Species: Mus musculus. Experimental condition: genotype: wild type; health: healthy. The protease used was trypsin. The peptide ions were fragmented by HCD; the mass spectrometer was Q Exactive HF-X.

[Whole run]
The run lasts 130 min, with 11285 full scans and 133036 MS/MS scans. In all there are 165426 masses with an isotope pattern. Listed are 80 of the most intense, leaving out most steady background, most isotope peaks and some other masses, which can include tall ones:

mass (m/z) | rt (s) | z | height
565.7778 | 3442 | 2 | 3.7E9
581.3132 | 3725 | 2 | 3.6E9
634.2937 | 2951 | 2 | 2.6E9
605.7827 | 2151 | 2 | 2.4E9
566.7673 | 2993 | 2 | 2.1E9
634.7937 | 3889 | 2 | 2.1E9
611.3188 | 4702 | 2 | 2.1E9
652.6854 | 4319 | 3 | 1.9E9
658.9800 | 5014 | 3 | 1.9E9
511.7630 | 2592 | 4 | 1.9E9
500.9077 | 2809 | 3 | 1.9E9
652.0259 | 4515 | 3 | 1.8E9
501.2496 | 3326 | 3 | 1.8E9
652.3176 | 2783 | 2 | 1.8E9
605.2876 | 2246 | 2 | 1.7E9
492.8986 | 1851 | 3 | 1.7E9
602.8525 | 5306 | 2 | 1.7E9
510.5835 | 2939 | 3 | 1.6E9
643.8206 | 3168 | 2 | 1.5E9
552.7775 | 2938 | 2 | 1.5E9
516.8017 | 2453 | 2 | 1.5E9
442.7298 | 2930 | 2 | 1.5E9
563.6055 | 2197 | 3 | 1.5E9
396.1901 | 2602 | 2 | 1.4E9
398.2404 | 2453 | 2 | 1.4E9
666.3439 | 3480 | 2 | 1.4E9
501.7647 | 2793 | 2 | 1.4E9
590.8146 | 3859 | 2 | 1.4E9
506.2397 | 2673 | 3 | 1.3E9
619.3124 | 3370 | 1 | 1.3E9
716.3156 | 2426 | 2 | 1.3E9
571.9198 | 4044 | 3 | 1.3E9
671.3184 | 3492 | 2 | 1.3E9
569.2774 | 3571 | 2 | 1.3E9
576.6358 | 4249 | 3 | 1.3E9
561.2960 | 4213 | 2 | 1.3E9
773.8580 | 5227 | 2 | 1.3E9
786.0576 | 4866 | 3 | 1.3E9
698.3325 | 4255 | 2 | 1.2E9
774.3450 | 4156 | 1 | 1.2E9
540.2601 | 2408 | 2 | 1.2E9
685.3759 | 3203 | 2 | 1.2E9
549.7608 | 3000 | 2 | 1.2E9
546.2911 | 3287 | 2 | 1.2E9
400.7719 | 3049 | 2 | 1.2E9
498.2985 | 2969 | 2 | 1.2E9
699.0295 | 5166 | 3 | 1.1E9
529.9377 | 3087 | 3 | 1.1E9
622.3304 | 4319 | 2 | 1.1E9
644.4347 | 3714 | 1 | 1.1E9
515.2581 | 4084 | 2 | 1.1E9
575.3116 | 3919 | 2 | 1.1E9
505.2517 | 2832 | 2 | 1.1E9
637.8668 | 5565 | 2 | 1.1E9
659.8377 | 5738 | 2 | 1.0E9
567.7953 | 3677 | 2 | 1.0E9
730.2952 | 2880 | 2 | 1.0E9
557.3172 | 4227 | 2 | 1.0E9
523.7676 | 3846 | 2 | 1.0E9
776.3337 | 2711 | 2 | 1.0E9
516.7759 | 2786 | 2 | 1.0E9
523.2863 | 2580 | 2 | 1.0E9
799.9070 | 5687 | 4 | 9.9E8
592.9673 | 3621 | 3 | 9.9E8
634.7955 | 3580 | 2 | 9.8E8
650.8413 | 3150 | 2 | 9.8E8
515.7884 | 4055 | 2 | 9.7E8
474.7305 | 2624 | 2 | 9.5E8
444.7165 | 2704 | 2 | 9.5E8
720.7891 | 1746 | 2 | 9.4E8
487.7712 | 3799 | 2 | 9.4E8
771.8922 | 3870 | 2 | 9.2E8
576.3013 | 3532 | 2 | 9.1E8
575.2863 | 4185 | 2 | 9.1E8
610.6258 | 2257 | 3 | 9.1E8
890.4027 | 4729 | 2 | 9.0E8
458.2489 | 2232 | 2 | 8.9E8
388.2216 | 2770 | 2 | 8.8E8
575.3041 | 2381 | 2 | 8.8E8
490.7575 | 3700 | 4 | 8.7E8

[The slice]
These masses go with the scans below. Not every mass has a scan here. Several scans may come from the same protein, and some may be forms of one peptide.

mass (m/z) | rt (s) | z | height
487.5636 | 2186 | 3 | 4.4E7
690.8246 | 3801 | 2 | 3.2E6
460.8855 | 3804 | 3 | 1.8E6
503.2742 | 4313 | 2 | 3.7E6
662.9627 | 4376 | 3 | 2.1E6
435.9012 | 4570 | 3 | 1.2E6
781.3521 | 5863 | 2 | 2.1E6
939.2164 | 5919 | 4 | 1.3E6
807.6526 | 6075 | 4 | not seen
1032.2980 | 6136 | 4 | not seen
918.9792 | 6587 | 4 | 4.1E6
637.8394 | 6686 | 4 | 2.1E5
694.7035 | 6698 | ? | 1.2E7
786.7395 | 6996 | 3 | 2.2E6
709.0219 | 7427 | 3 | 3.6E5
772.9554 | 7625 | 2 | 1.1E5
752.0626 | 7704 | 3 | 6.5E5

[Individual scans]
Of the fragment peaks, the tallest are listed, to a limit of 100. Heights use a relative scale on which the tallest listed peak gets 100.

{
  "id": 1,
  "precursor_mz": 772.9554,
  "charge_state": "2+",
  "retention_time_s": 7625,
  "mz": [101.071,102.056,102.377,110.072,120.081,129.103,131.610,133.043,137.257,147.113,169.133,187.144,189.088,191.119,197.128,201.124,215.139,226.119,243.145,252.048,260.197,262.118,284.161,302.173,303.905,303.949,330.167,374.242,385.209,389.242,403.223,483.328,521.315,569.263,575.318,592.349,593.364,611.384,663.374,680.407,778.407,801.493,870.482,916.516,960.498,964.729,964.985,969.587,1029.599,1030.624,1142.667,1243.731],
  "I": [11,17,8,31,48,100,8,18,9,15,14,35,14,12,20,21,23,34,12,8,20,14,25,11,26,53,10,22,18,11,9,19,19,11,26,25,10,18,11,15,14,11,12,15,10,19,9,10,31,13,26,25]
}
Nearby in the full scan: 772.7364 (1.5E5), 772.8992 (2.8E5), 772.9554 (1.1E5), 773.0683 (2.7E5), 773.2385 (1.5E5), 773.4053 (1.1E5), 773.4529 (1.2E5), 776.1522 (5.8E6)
Putative peptide: TSLTLLDLIWLEK (very strong)
From: NADH-ubiquinone oxidoreductase chain 5 (Mtnd5, P03921)
Annotation: 102.056 immonium E, 129.103 y1-18, 147.113 y1, 189.088 b2, 284.161 b3-18, 302.173 b3, 385.209 b4-18, 389.242 y3, 403.223 b4, 575.318 y4, 611.384 b6-18, 801.493 y6, 916.516 y7, 1029.599 y8, 1243.731 y10

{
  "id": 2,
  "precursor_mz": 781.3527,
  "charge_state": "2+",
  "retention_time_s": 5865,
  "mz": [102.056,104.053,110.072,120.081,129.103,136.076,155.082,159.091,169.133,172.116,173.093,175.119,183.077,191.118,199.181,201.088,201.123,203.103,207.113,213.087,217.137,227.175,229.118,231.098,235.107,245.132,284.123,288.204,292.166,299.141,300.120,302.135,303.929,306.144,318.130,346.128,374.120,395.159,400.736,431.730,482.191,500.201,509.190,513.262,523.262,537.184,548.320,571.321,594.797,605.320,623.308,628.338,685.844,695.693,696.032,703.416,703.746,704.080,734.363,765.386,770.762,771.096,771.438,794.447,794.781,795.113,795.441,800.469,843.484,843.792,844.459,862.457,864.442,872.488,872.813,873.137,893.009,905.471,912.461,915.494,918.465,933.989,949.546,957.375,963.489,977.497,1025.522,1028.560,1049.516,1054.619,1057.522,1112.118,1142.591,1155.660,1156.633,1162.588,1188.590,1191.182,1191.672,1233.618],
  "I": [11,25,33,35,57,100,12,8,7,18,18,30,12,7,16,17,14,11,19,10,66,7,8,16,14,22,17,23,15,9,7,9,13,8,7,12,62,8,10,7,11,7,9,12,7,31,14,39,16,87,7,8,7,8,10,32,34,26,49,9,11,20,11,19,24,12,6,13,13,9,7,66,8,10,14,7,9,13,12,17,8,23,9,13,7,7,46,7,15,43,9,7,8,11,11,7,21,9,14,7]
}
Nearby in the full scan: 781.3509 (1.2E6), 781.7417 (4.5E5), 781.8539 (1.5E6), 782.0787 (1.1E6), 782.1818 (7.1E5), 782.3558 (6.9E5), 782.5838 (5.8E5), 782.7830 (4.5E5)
Putative peptide: C[Pyro-carbamidomethyl]MVYYKEPFWR (moderate)
From: Amine oxidase [flavin-containing] B (Maob, Q8BW75), if the peptide is right
Annotation: 102.056 immonium E, 104.053 immonium M, 120.081 immonium F, 136.076 immonium Y, 159.091 immonium W, 175.119 y1, 346.128 a3, 374.120 b3, 431.730 y6(2+), 509.190 a4, 513.262 y7(2+), 537.184 b4, 594.797 y8(2+), 605.320 y4, 734.363 y5, 862.457 y6, 1025.522 y7, 1188.590 y8

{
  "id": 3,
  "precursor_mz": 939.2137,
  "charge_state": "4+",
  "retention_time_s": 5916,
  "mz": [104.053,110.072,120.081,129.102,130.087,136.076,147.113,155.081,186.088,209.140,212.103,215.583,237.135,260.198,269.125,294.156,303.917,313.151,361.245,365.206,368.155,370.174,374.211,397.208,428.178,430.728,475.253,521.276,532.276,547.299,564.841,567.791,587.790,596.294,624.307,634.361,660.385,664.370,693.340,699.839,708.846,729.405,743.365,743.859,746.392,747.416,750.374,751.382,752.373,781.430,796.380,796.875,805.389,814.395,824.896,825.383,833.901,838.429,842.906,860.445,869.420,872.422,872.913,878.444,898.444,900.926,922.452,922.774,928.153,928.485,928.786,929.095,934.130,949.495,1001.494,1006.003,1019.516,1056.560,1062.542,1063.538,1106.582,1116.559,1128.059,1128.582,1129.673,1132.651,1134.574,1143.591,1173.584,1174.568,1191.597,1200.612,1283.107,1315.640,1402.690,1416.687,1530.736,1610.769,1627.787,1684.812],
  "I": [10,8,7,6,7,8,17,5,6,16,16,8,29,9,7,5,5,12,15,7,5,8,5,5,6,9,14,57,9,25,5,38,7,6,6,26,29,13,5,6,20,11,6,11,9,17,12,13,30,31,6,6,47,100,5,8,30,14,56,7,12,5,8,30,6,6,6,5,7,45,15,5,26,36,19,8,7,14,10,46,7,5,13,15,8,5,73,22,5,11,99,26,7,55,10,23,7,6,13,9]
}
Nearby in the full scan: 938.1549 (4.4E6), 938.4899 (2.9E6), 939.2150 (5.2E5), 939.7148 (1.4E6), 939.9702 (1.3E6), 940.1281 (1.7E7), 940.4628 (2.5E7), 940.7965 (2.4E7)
Putative peptide: KKLDDQSEDEALELEGPLIMPGSGSIYSSPGLYSK (strong)
From: Fermitin family homolog 2 (Fermt2, Q8CIB5)
Annotation: 104.053 immonium M, 129.102 b2(2+), 130.087 y1-17, 136.076 immonium Y, 147.113 y1, 397.208 y3, 664.370 y6, 693.340 y14-17(2+), 750.374 y15(2+), 752.373 b20(3+), 838.429 y8, 872.422 b15(2+), 900.926 b16(2+), 1001.494 y9, 1006.003 b18(2+), 1062.542 b19(2+), 1128.059 b20(2+), 1191.597 y23(2+), 1402.690 y14

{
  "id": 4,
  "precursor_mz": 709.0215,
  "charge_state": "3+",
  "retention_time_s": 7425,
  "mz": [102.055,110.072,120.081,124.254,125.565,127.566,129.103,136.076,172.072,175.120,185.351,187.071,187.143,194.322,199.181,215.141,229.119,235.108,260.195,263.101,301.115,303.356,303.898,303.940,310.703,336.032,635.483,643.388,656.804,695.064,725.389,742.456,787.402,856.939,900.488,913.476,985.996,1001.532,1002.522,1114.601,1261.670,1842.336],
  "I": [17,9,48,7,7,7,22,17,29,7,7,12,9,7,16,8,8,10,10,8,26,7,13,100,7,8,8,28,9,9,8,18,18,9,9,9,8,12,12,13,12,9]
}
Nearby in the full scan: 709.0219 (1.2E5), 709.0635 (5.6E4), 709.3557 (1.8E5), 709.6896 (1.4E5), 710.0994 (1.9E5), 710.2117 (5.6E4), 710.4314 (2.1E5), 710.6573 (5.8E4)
Putative peptide: NGELDFSTFLTIMHMQIK (very strong)
From: Calmodulin-like protein 4 (Calml4, Q91WQ9)
Annotation: 102.055 immonium E, 110.072 immonium H, 120.081 immonium F, 129.103 y1-18, 172.072 b2, 260.195 y2, 301.115 b3, 725.389 y12(2+), 787.402 y6, 900.488 y7, 1001.532 y8, 1114.601 y9, 1261.670 y10

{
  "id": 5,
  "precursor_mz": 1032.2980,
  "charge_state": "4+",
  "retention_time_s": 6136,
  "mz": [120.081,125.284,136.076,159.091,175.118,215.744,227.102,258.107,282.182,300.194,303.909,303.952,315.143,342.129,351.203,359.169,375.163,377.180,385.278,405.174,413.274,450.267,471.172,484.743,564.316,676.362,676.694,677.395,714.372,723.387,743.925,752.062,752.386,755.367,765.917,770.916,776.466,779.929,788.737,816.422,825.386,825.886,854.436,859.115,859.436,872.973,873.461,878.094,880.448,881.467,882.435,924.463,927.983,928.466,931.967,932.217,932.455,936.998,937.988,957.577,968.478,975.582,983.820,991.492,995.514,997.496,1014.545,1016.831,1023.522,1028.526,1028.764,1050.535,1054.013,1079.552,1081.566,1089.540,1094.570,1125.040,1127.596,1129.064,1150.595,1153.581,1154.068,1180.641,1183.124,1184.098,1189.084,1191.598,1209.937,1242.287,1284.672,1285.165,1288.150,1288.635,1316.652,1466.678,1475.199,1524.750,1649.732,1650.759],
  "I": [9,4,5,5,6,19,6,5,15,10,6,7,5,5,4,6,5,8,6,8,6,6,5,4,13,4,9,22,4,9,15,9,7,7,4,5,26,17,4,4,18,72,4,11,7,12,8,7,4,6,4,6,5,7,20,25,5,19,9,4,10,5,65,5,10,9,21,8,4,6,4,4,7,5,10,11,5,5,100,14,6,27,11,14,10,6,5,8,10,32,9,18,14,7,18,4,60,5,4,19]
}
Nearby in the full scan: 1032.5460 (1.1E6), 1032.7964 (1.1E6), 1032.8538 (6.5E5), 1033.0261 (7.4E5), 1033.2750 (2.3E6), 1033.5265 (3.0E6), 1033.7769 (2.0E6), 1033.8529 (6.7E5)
Putative peptide: EILHAIGKIPEDEIWQPEPESLDVPARPITSTFLER (strong)
From: Amine oxidase [flavin-containing] B (Maob, Q8BW75)
Annotation: 120.081 immonium F, 159.091 immonium W, 175.118 y1, 342.129 internal PED, 471.172 internal PEDE, 564.316 b5, 676.694 y18(3+), 677.395 b6, 714.372 b13-18(2+), 723.387 b13(2+), 743.925 y13(2+), 752.062 y20(3+), 752.386 y6, 770.916 b14-18(2+), 779.929 b14(2+), 872.973 b15(2+), 927.983 b16-18(2+), 928.466 b16-17(2+), 936.998 b16(2+), 957.577 b9-18, 975.582 b9, 1014.545 y18(2+), 1127.596 y20(2+), 1150.595 y30(3+), 1154.068 b20-18(2+), 1183.124 y21-17(2+), 1191.598 y21(2+), 1284.672 y22(2+), 1285.165 y22(2+) 13C

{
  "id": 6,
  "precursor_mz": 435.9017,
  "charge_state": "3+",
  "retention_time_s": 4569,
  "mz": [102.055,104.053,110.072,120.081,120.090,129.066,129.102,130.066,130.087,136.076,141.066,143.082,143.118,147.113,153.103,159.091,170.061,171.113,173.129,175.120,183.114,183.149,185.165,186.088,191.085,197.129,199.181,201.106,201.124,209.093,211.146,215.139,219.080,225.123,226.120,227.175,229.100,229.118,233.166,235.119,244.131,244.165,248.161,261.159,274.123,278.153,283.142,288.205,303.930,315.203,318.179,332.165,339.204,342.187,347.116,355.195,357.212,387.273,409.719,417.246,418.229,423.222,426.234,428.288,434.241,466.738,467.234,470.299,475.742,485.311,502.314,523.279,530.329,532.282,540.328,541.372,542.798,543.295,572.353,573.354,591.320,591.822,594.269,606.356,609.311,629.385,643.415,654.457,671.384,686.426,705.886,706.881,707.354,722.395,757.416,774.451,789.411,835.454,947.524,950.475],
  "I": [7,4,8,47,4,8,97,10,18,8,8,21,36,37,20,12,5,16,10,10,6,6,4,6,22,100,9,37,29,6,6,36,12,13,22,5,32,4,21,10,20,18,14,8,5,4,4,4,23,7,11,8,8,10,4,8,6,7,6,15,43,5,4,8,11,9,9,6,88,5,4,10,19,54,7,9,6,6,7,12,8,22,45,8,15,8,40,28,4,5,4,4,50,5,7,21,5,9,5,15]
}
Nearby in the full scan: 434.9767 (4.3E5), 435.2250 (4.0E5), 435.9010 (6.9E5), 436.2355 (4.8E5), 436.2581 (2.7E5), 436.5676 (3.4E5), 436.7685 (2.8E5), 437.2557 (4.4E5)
Putative peptide: ELLDKIC[Carbamidomethyl]WTK (very strong)
From: Amine oxidase [flavin-containing] B (Maob, Q8BW75)
Annotation: 102.055 a1, 129.102 y1-18, 130.087 y1-17, 147.113 y1, 159.091 immonium W, 215.139 a2, 225.123 b2-18, 248.161 y2, 355.195 y8(3+), 357.212 internal LDK, 409.719 y6-17(2+), 418.229 y6(2+), 434.241 y3, 466.738 y7-18(2+), 467.234 y7-17(2+), 470.299 internal LLDK, 475.742 y7(2+), 523.279 y8-18(2+), 532.282 y8(2+), 594.269 y4, 707.354 y5, 835.454 y6, 950.475 y7
Further peaks fit a co-eluting peptide: SMLLLAPK (2+), giving 219.080 b2, 244.165 y2, 315.203 y3, 332.165 b3, 428.288 y4, 541.372 y5, 654.457 y6

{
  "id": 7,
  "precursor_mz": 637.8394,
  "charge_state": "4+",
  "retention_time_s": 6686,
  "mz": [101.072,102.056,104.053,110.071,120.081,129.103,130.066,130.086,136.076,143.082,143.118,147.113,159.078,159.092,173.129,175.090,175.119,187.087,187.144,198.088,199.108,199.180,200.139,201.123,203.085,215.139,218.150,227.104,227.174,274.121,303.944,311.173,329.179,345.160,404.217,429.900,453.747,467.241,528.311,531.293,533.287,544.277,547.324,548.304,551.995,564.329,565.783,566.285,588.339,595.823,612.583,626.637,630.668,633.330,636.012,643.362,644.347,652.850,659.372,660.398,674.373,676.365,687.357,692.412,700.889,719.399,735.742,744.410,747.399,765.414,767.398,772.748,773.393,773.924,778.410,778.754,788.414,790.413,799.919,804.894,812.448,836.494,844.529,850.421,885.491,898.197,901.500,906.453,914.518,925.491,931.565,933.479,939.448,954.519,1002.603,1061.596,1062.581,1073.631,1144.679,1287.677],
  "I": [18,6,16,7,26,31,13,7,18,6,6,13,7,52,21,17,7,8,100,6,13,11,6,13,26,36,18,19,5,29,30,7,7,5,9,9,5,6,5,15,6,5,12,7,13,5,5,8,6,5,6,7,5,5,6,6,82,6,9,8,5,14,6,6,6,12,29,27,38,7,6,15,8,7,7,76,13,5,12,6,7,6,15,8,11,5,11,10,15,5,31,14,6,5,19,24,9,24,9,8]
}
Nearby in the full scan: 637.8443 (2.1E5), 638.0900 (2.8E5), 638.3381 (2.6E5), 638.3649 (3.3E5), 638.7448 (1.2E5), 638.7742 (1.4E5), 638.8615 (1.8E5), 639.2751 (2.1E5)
Putative peptide: MRFIQAWQSLPEFGITHFIAR (very strong)
From: Fermitin family homolog 2 (Fermt2, Q8CIB5)
Annotation: 101.072 immonium Q, 102.056 immonium E, 104.053 immonium M, 110.071 immonium H, 120.081 immonium F, 159.092 immonium W, 175.119 y1, 429.900 y11(3+), 467.241 b7(2+), 531.293 y9(2+), 544.277 internal PEFGI, 548.304 b4, 565.783 b9-18(2+), 566.285 b9-17(2+), 595.823 y10(2+), 633.330 parent-18(4+), 643.362 y5, 644.347 y11(2+), 676.365 b5, 700.889 y12(2+), 719.399 a6, 744.410 y6, 747.399 b6, 799.919 y14-17(2+), 914.518 y8, 933.479 b7, 1061.596 y9, 1287.677 y11

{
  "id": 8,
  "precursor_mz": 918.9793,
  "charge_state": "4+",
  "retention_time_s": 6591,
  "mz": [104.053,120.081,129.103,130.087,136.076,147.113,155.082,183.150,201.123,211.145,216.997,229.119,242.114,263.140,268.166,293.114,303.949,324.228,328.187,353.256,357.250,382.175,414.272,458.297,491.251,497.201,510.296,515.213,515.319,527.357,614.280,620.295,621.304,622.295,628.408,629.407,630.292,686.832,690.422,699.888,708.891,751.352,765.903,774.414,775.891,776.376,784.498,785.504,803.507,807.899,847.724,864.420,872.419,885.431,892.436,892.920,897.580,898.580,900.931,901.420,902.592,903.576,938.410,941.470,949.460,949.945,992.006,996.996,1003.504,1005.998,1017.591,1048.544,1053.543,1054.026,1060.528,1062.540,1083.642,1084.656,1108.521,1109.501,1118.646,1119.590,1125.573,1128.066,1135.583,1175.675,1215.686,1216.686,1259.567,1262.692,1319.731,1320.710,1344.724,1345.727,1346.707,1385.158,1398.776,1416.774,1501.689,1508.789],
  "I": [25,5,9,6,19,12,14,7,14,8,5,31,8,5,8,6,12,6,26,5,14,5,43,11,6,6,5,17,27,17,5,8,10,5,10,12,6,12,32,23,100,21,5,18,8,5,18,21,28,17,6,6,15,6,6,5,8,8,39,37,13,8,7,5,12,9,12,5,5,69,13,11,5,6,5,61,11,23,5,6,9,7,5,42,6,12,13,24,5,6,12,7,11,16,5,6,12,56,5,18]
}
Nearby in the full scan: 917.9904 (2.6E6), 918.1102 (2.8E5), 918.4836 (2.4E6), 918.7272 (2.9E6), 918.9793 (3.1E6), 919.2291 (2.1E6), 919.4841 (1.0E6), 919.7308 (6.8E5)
Putative peptide: KKLDDQSEDEALELEGPLIMPGSGTDVLYIGPLK as its M+2 isotope (very strong)
From: a variant or close relative of Fermitin family homolog 2 (Fermt2, Q8CIB5)
Annotation: 104.053 immonium M, 129.103 b2(2+), 130.087 y1-17, 136.076 immonium Y, 147.113 y1, 155.082 internal GP, 183.150 internal PL-28, 201.123 internal LD-28, 211.145 internal PL, 229.119 internal LD, 242.114 internal PGS, 268.166 internal GPL, 324.228 internal PLI, 328.187 internal DVL, 353.256 b3-17, 357.250 y3, 414.272 y4, 491.251 internal DVLY, 515.213 internal PGSGTD, 527.357 y5, 630.292 b11(2+), 686.832 b12(2+), 690.422 y6, 699.888 y14-18(2+), 708.891 y14(2+), 751.352 b13(2+), 765.903 y15-17(2+), 774.414 y15(2+), 803.507 y7, 807.899 b14(2+), 872.419 b15(2+), 885.431 b25(3+), 900.931 b16(2+), 949.460 b17(2+), 996.996 b18-18(2+), 1005.998 b18(2+), 1017.591 y9, 1053.543 b19-18(2+), 1054.026 b19-17(2+), 1062.540 b19(2+), 1118.646 y10, 1128.066 b20(2+), 1175.675 y11, 1259.567 b11, 1262.692 y12, 1319.731 y13, 1385.158 b26(2+), 1398.776 y14-18, 1416.774 y14, 1501.689 b13

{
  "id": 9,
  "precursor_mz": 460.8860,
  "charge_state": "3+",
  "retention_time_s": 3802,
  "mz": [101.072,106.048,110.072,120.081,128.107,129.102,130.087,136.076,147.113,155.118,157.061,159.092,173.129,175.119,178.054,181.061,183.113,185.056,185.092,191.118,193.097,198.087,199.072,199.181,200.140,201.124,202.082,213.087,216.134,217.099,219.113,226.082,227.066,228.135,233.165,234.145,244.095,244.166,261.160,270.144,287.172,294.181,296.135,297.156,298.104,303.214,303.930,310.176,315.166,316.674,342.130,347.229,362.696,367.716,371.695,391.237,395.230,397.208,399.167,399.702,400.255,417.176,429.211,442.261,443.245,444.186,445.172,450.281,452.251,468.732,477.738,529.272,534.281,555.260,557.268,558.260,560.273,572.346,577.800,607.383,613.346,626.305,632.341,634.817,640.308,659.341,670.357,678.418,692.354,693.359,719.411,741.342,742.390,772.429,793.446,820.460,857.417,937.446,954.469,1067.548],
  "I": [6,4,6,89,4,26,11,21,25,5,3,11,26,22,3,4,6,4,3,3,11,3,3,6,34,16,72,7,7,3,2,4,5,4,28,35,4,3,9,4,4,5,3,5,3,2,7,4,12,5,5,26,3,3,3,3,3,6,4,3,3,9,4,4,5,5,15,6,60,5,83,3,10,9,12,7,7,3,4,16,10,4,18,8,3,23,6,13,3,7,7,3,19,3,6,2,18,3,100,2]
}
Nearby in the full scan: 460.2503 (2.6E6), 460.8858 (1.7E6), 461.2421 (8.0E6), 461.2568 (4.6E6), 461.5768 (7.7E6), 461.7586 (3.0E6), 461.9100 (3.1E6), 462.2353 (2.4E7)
Putative peptide: GYKQYWC[Carbamidomethyl]TFK (very strong)
From: Fermitin family homolog 2 (Fermt2, Q8CIB5)
Annotation: 101.072 immonium Q, 120.081 immonium F, 129.102 y1-18, 130.087 y1-17, 136.076 immonium Y, 147.113 y1, 159.092 immonium W, 193.097 a2, 294.181 y2, 395.230 y3, 444.186 y6-17(2+), 555.260 y4, 640.308 b5, 741.342 y5
Further peaks fit a co-eluting peptide: ISNIPDEYFKR (3+), giving 175.119 y1, 201.124 b2, 303.214 y2, 315.166 b3, 450.281 y3, 613.346 y4, 742.390 y5, 857.417 y6, 954.469 y7, 1067.548 y8

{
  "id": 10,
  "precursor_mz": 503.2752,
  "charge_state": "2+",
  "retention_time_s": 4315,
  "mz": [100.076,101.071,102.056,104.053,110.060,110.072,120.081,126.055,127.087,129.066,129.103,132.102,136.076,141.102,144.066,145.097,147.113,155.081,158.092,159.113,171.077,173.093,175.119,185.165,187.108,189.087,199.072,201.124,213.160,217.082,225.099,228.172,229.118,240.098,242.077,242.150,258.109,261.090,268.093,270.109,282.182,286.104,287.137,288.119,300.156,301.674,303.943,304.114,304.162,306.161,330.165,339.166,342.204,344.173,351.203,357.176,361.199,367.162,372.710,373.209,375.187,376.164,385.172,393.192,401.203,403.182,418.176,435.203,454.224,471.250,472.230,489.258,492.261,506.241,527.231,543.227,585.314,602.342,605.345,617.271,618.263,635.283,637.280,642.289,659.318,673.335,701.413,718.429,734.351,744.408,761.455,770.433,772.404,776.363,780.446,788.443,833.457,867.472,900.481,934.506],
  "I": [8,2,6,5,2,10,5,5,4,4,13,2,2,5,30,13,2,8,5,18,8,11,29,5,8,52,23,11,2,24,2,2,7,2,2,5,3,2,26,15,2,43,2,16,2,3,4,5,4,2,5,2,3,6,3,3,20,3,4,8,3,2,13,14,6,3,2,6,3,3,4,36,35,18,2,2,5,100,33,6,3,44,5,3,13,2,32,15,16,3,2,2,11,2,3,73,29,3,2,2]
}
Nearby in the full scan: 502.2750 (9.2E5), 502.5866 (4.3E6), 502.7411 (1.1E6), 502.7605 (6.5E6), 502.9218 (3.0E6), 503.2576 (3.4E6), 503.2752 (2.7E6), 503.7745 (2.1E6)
Putative peptide: ATDLLVSMR (very strong)
From: Calmodulin-like protein 4 (Calml4, Q91WQ9)
Annotation: 104.053 immonium M, 145.097 a2, 155.081 b2-18, 158.092 y1-17, 173.093 b2, 175.119 y1, 270.109 b3-18, 288.119 b3, 306.161 y2, 330.165 internal TDL, 342.204 internal DLL, 351.203 y6-17(2+), 373.209 a4, 376.164 y3-17, 393.192 y3, 401.203 b4, 492.261 y4, 605.345 y5, 718.429 y6, 833.457 y7, 934.506 y8
Further peaks fit a co-eluting peptide: VKEGMNIVEAMER (3+), giving 228.172 b2, 304.162 y2, 435.203 y3, 506.241 y4, 635.283 y5, 659.318 b6, 734.351 y6, 772.404 b7

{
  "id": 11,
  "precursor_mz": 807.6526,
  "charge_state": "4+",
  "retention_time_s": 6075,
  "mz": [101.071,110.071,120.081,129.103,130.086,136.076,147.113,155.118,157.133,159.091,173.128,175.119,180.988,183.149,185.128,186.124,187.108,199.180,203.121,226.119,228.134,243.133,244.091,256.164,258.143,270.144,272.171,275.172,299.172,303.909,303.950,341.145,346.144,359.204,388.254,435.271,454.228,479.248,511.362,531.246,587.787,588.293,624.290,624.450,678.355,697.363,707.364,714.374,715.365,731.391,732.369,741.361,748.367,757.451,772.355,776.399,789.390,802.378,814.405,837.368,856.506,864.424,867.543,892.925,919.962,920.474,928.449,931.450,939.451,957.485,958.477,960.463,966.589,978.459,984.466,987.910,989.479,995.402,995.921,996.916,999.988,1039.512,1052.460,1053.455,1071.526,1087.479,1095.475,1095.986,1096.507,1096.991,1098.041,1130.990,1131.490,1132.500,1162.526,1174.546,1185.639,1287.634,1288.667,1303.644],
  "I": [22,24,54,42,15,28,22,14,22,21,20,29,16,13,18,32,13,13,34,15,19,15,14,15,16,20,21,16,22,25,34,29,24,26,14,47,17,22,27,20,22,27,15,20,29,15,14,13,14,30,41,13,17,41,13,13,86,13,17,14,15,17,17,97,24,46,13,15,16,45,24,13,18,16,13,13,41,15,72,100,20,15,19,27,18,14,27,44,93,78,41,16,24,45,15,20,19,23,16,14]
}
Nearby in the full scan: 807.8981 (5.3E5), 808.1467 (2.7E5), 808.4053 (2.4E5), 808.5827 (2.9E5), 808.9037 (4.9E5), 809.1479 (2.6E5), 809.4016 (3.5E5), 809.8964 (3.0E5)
Putative peptide: MQHLNPDPQLIPDQITTDVNPEC[Carbamidomethyl]LVSPR (strong)
From: Fermitin family homolog 2 (Fermt2, Q8CIB5)
Annotation: 101.071 immonium Q, 110.071 immonium H, 175.119 y1, 272.171 y2, 359.204 y3, 479.248 y8(2+), 531.246 b9(2+), 587.787 b10(2+), 588.293 b10(2+) 13C, 624.290 b5, 731.391 y6, 741.361 b13-18(2+), 814.405 b14(2+), 957.485 y8, 1071.526 y9, 1287.634 b11

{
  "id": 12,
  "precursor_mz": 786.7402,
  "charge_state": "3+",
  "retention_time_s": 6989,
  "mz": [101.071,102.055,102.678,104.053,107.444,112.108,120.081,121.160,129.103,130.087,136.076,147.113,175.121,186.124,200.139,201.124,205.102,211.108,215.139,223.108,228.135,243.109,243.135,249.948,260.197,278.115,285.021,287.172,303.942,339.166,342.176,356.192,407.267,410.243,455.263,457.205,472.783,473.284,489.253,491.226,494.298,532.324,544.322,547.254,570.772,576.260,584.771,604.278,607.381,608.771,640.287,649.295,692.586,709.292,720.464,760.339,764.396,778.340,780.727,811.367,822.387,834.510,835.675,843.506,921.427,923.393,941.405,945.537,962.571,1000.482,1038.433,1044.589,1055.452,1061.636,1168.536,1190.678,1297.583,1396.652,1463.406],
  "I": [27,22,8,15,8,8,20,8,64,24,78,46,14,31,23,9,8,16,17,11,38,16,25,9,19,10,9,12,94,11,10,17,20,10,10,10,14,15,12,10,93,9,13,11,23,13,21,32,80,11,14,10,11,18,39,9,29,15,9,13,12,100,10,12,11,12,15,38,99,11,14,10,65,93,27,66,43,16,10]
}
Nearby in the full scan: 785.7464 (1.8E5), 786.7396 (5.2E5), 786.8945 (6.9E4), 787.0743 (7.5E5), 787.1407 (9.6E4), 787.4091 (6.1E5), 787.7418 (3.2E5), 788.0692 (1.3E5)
Putative peptide: GKTMADSSYNLEVQNILSFLK (very strong)
From: Fermitin family homolog 2 (Fermt2, Q8CIB5)
Annotation: 101.071 immonium Q, 102.055 immonium E, 104.053 immonium M, 120.081 immonium F, 129.103 y1-18, 130.087 y1-17, 136.076 immonium Y, 147.113 y1, 186.124 b2, 200.139 internal NL-28, 201.124 internal LS, 215.139 internal LE-28, 228.135 internal NL, 243.109 internal QN, 243.135 internal LE, 260.197 y2, 278.115 internal YN, 287.172 b3, 342.176 internal VQN, 356.192 internal QNI, 407.267 y3, 455.263 internal VQNI, 472.783 y8-18(2+), 473.284 y8-18(2+) 13C, 489.253 b5, 494.298 y4, 576.260 b11-17(2+), 584.771 b11(2+), 604.278 b6, 607.381 y5, 640.287 b12-18(2+), 649.295 b12(2+), 720.464 y6, 760.339 b8-18, 778.340 b8, 780.727 parent-18(3+), 811.367 b15-17(2+), 834.510 y7, 923.393 b9-18, 941.405 b9, 945.537 y8-17, 962.571 y8, 1038.433 b10-17, 1055.452 b10, 1061.636 y9, 1168.536 b11, 1190.678 y10, 1297.583 b12, 1396.652 b13

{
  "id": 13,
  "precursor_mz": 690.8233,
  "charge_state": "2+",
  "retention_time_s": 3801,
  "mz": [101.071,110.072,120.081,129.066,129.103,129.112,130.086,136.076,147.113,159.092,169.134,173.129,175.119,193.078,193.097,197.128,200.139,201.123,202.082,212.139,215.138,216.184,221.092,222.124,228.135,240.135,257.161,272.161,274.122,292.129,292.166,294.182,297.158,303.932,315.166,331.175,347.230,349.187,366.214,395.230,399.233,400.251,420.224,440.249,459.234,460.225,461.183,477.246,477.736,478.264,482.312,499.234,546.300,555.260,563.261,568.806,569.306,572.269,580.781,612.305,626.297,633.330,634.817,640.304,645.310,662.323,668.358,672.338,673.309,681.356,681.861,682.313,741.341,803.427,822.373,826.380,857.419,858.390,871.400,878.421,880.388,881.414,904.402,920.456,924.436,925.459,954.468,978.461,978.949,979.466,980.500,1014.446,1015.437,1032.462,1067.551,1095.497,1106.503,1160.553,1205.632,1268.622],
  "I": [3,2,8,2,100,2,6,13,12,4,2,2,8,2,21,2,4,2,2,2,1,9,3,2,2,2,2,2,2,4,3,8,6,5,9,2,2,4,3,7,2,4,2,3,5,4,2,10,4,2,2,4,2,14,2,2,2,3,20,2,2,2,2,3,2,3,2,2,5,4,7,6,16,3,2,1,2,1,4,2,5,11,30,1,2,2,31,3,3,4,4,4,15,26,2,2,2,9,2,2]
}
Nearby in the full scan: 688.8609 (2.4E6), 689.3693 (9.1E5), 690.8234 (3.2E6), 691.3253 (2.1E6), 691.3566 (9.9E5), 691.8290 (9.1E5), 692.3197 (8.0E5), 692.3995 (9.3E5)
The same neutral mass as scan 9, at another charge and at about the same time. Recurring here: scan 9's b5, y1, y2, y3, y4 and y5.
Putative peptide: GYKQYWC[Carbamidomethyl]TFK (very strong)
From: Fermitin family homolog 2 (Fermt2, Q8CIB5)
Annotation: 101.071 immonium Q, 120.081 immonium F, 129.103 y1-18, 130.086 y1-17, 136.076 immonium Y, 147.113 y1, 159.092 immonium W, 193.097 a2, 221.092 b2, 257.161 internal KQ, 292.129 internal QY, 292.166 internal YK, 294.182 y2, 331.175 b3-18, 349.187 b3, 395.230 y3, 420.224 internal YKQ, 459.234 b4-18, 477.246 b4, 555.260 y4, 572.269 y8-17(2+), 580.781 y8(2+), 640.304 b5, 682.313 parent-17(2+), 741.341 y5, 904.402 y6, 1014.446 y7-18, 1015.437 y7-17, 1032.462 y7, 1160.553 y8
Further peaks fit a co-eluting peptide: ISNIPDEYFKR (2+), giving 175.119 y1, 201.123 b2, 315.166 b3, 857.419 y6, 954.468 y7, 1067.551 y8, 1268.622 y10

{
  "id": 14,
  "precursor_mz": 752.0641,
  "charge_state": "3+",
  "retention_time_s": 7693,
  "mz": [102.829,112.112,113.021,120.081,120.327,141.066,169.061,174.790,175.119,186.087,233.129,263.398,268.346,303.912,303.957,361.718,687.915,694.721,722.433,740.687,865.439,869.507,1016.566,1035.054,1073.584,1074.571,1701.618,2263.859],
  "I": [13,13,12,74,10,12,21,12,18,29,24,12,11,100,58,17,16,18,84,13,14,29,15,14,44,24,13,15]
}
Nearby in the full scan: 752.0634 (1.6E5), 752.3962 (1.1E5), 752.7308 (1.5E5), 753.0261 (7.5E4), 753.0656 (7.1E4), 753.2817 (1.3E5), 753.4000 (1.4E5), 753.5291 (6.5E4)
Putative peptide: ANPYSSFSTLLGFFPSIIHR (strong)
From: NADH-ubiquinone oxidoreductase chain 5 (Mtnd5, P03921)
Annotation: 120.081 immonium F, 169.061 b2-17, 175.119 y1, 186.087 b2, 361.718 y6(2+), 722.433 y6, 869.507 y7, 1016.566 y8, 1035.054 y18(2+), 1073.584 y9

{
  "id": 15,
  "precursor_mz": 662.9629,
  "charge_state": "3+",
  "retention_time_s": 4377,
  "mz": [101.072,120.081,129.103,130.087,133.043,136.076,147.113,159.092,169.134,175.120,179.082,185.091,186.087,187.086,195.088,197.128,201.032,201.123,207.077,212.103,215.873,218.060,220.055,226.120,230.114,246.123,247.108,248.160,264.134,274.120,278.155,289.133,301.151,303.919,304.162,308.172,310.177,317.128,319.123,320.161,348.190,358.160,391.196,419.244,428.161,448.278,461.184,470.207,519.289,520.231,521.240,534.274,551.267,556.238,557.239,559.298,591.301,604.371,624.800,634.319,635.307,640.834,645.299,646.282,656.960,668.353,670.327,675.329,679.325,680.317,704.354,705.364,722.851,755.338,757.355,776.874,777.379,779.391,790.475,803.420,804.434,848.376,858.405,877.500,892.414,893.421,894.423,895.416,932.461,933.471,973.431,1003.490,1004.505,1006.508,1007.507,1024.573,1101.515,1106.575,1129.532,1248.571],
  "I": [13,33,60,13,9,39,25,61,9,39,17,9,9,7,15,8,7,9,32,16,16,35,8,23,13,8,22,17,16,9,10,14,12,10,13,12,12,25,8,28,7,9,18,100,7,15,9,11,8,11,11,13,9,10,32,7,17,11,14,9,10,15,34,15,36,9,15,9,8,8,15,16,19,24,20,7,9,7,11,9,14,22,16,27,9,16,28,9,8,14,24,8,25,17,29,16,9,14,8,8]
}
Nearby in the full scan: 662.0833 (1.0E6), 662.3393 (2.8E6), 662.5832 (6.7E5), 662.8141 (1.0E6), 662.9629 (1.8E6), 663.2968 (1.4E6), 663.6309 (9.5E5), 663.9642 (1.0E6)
Putative peptide: QYWC[Carbamidomethyl]TFKDTSISC[Carbamidomethyl]YK (very strong)
From: Fermitin family homolog 2 (Fermt2, Q8CIB5)
Annotation: 101.072 a1, 120.081 immonium F, 129.103 y1-18, 130.087 y1-17, 133.043 immonium C(cam), 136.076 immonium Y, 147.113 y1, 159.092 immonium W, 264.134 a2, 274.120 b2-18, 310.177 y2, 391.196 internal FKD, 461.184 b3-17, 470.207 y3, 551.267 y9(2+), 556.238 b8-18(2+), 557.239 y4, 624.800 y10(2+), 656.960 parent-18(3+), 670.327 y5, 675.329 y11(2+), 755.338 y12(2+), 757.355 y6, 848.376 y13(2+), 858.405 y7, 973.431 y8, 1101.515 y9

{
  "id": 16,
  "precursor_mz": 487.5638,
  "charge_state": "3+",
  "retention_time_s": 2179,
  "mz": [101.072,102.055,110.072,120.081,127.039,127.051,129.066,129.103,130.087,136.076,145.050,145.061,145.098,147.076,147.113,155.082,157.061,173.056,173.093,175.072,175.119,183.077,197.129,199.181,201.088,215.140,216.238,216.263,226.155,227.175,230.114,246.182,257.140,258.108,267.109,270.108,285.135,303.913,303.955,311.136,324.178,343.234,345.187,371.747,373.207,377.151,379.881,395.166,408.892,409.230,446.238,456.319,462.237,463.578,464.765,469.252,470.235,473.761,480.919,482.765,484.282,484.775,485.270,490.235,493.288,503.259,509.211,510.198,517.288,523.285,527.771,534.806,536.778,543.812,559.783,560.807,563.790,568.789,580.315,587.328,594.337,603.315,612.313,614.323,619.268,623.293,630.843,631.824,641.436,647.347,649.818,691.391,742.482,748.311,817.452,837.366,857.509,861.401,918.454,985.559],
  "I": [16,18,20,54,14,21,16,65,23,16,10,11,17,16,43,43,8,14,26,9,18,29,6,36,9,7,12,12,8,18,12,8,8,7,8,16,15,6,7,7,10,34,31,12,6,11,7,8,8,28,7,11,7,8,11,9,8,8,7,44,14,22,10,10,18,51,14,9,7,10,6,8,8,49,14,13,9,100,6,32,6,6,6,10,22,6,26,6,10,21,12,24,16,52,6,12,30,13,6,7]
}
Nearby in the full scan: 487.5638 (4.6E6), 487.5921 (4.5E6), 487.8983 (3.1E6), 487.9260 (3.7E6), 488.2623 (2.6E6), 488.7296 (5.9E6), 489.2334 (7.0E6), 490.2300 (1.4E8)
Putative peptide: unknown

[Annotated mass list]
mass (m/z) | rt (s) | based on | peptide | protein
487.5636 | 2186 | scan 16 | unknown | -
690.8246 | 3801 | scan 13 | GYKQYWC[Carbamidomethyl]TFK | Fermt2
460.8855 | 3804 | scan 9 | GYKQYWC[Carbamidomethyl]TFK | Fermt2
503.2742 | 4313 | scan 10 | ATDLLVSMR | Calml4
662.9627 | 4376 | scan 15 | QYWC[Carbamidomethyl]TFKDTSISC[Carbamidomethyl]YK | Fermt2
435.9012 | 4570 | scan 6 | ELLDKIC[Carbamidomethyl]WTK | Maob
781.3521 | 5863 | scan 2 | C[Pyro-carbamidomethyl]MVYYKEPFWR (uncertain) | Maob, if the peptide is right
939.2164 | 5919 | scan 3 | KKLDDQSEDEALELEGPLIMPGSGSIYSSPGLYSK | Fermt2
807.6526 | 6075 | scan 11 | MQHLNPDPQLIPDQITTDVNPEC[Carbamidomethyl]LVSPR | Fermt2
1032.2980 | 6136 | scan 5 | EILHAIGKIPEDEIWQPEPESLDVPARPITSTFLER | Maob
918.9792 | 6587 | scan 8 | KKLDDQSEDEALELEGPLIMPGSGTDVLYIGPLK as its M+2 isotope | a variant or close relative of Fermt2
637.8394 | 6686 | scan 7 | MRFIQAWQSLPEFGITHFIAR | Fermt2
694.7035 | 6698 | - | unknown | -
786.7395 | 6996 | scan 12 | GKTMADSSYNLEVQNILSFLK | Fermt2
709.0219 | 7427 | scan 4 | NGELDFSTFLTIMHMQIK | Calml4
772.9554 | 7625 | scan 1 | TSLTLLDLIWLEK | Mtnd5
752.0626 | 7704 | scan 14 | ANPYSSFSTLLGFFPSIIHR | Mtnd5

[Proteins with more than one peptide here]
- Scans 1 and 14: 2 peptides of NADH-ubiquinone oxidoreductase chain 5 (Mtnd5, P03921). These scans cover residues 516-535 and 548-560 of its 607 residues.
- Scans 3, 7, 8, 9, 11, 12, 13 and 15: 7 peptides of Fermitin family homolog 2 (Fermt2, Q8CIB5) or of its close relatives.
- Scans 4 and 10: 2 peptides of Calmodulin-like protein 4 (Calml4, Q91WQ9). These scans cover residues 30-38 and 61-78 of its 153 residues.
- Scans 5 and 6: 2 peptides of Amine oxidase [flavin-containing] B (Maob, Q8BW75). These scans cover residues 150-159 and 449-484 of its 520 residues. Scan 2 may belong here too.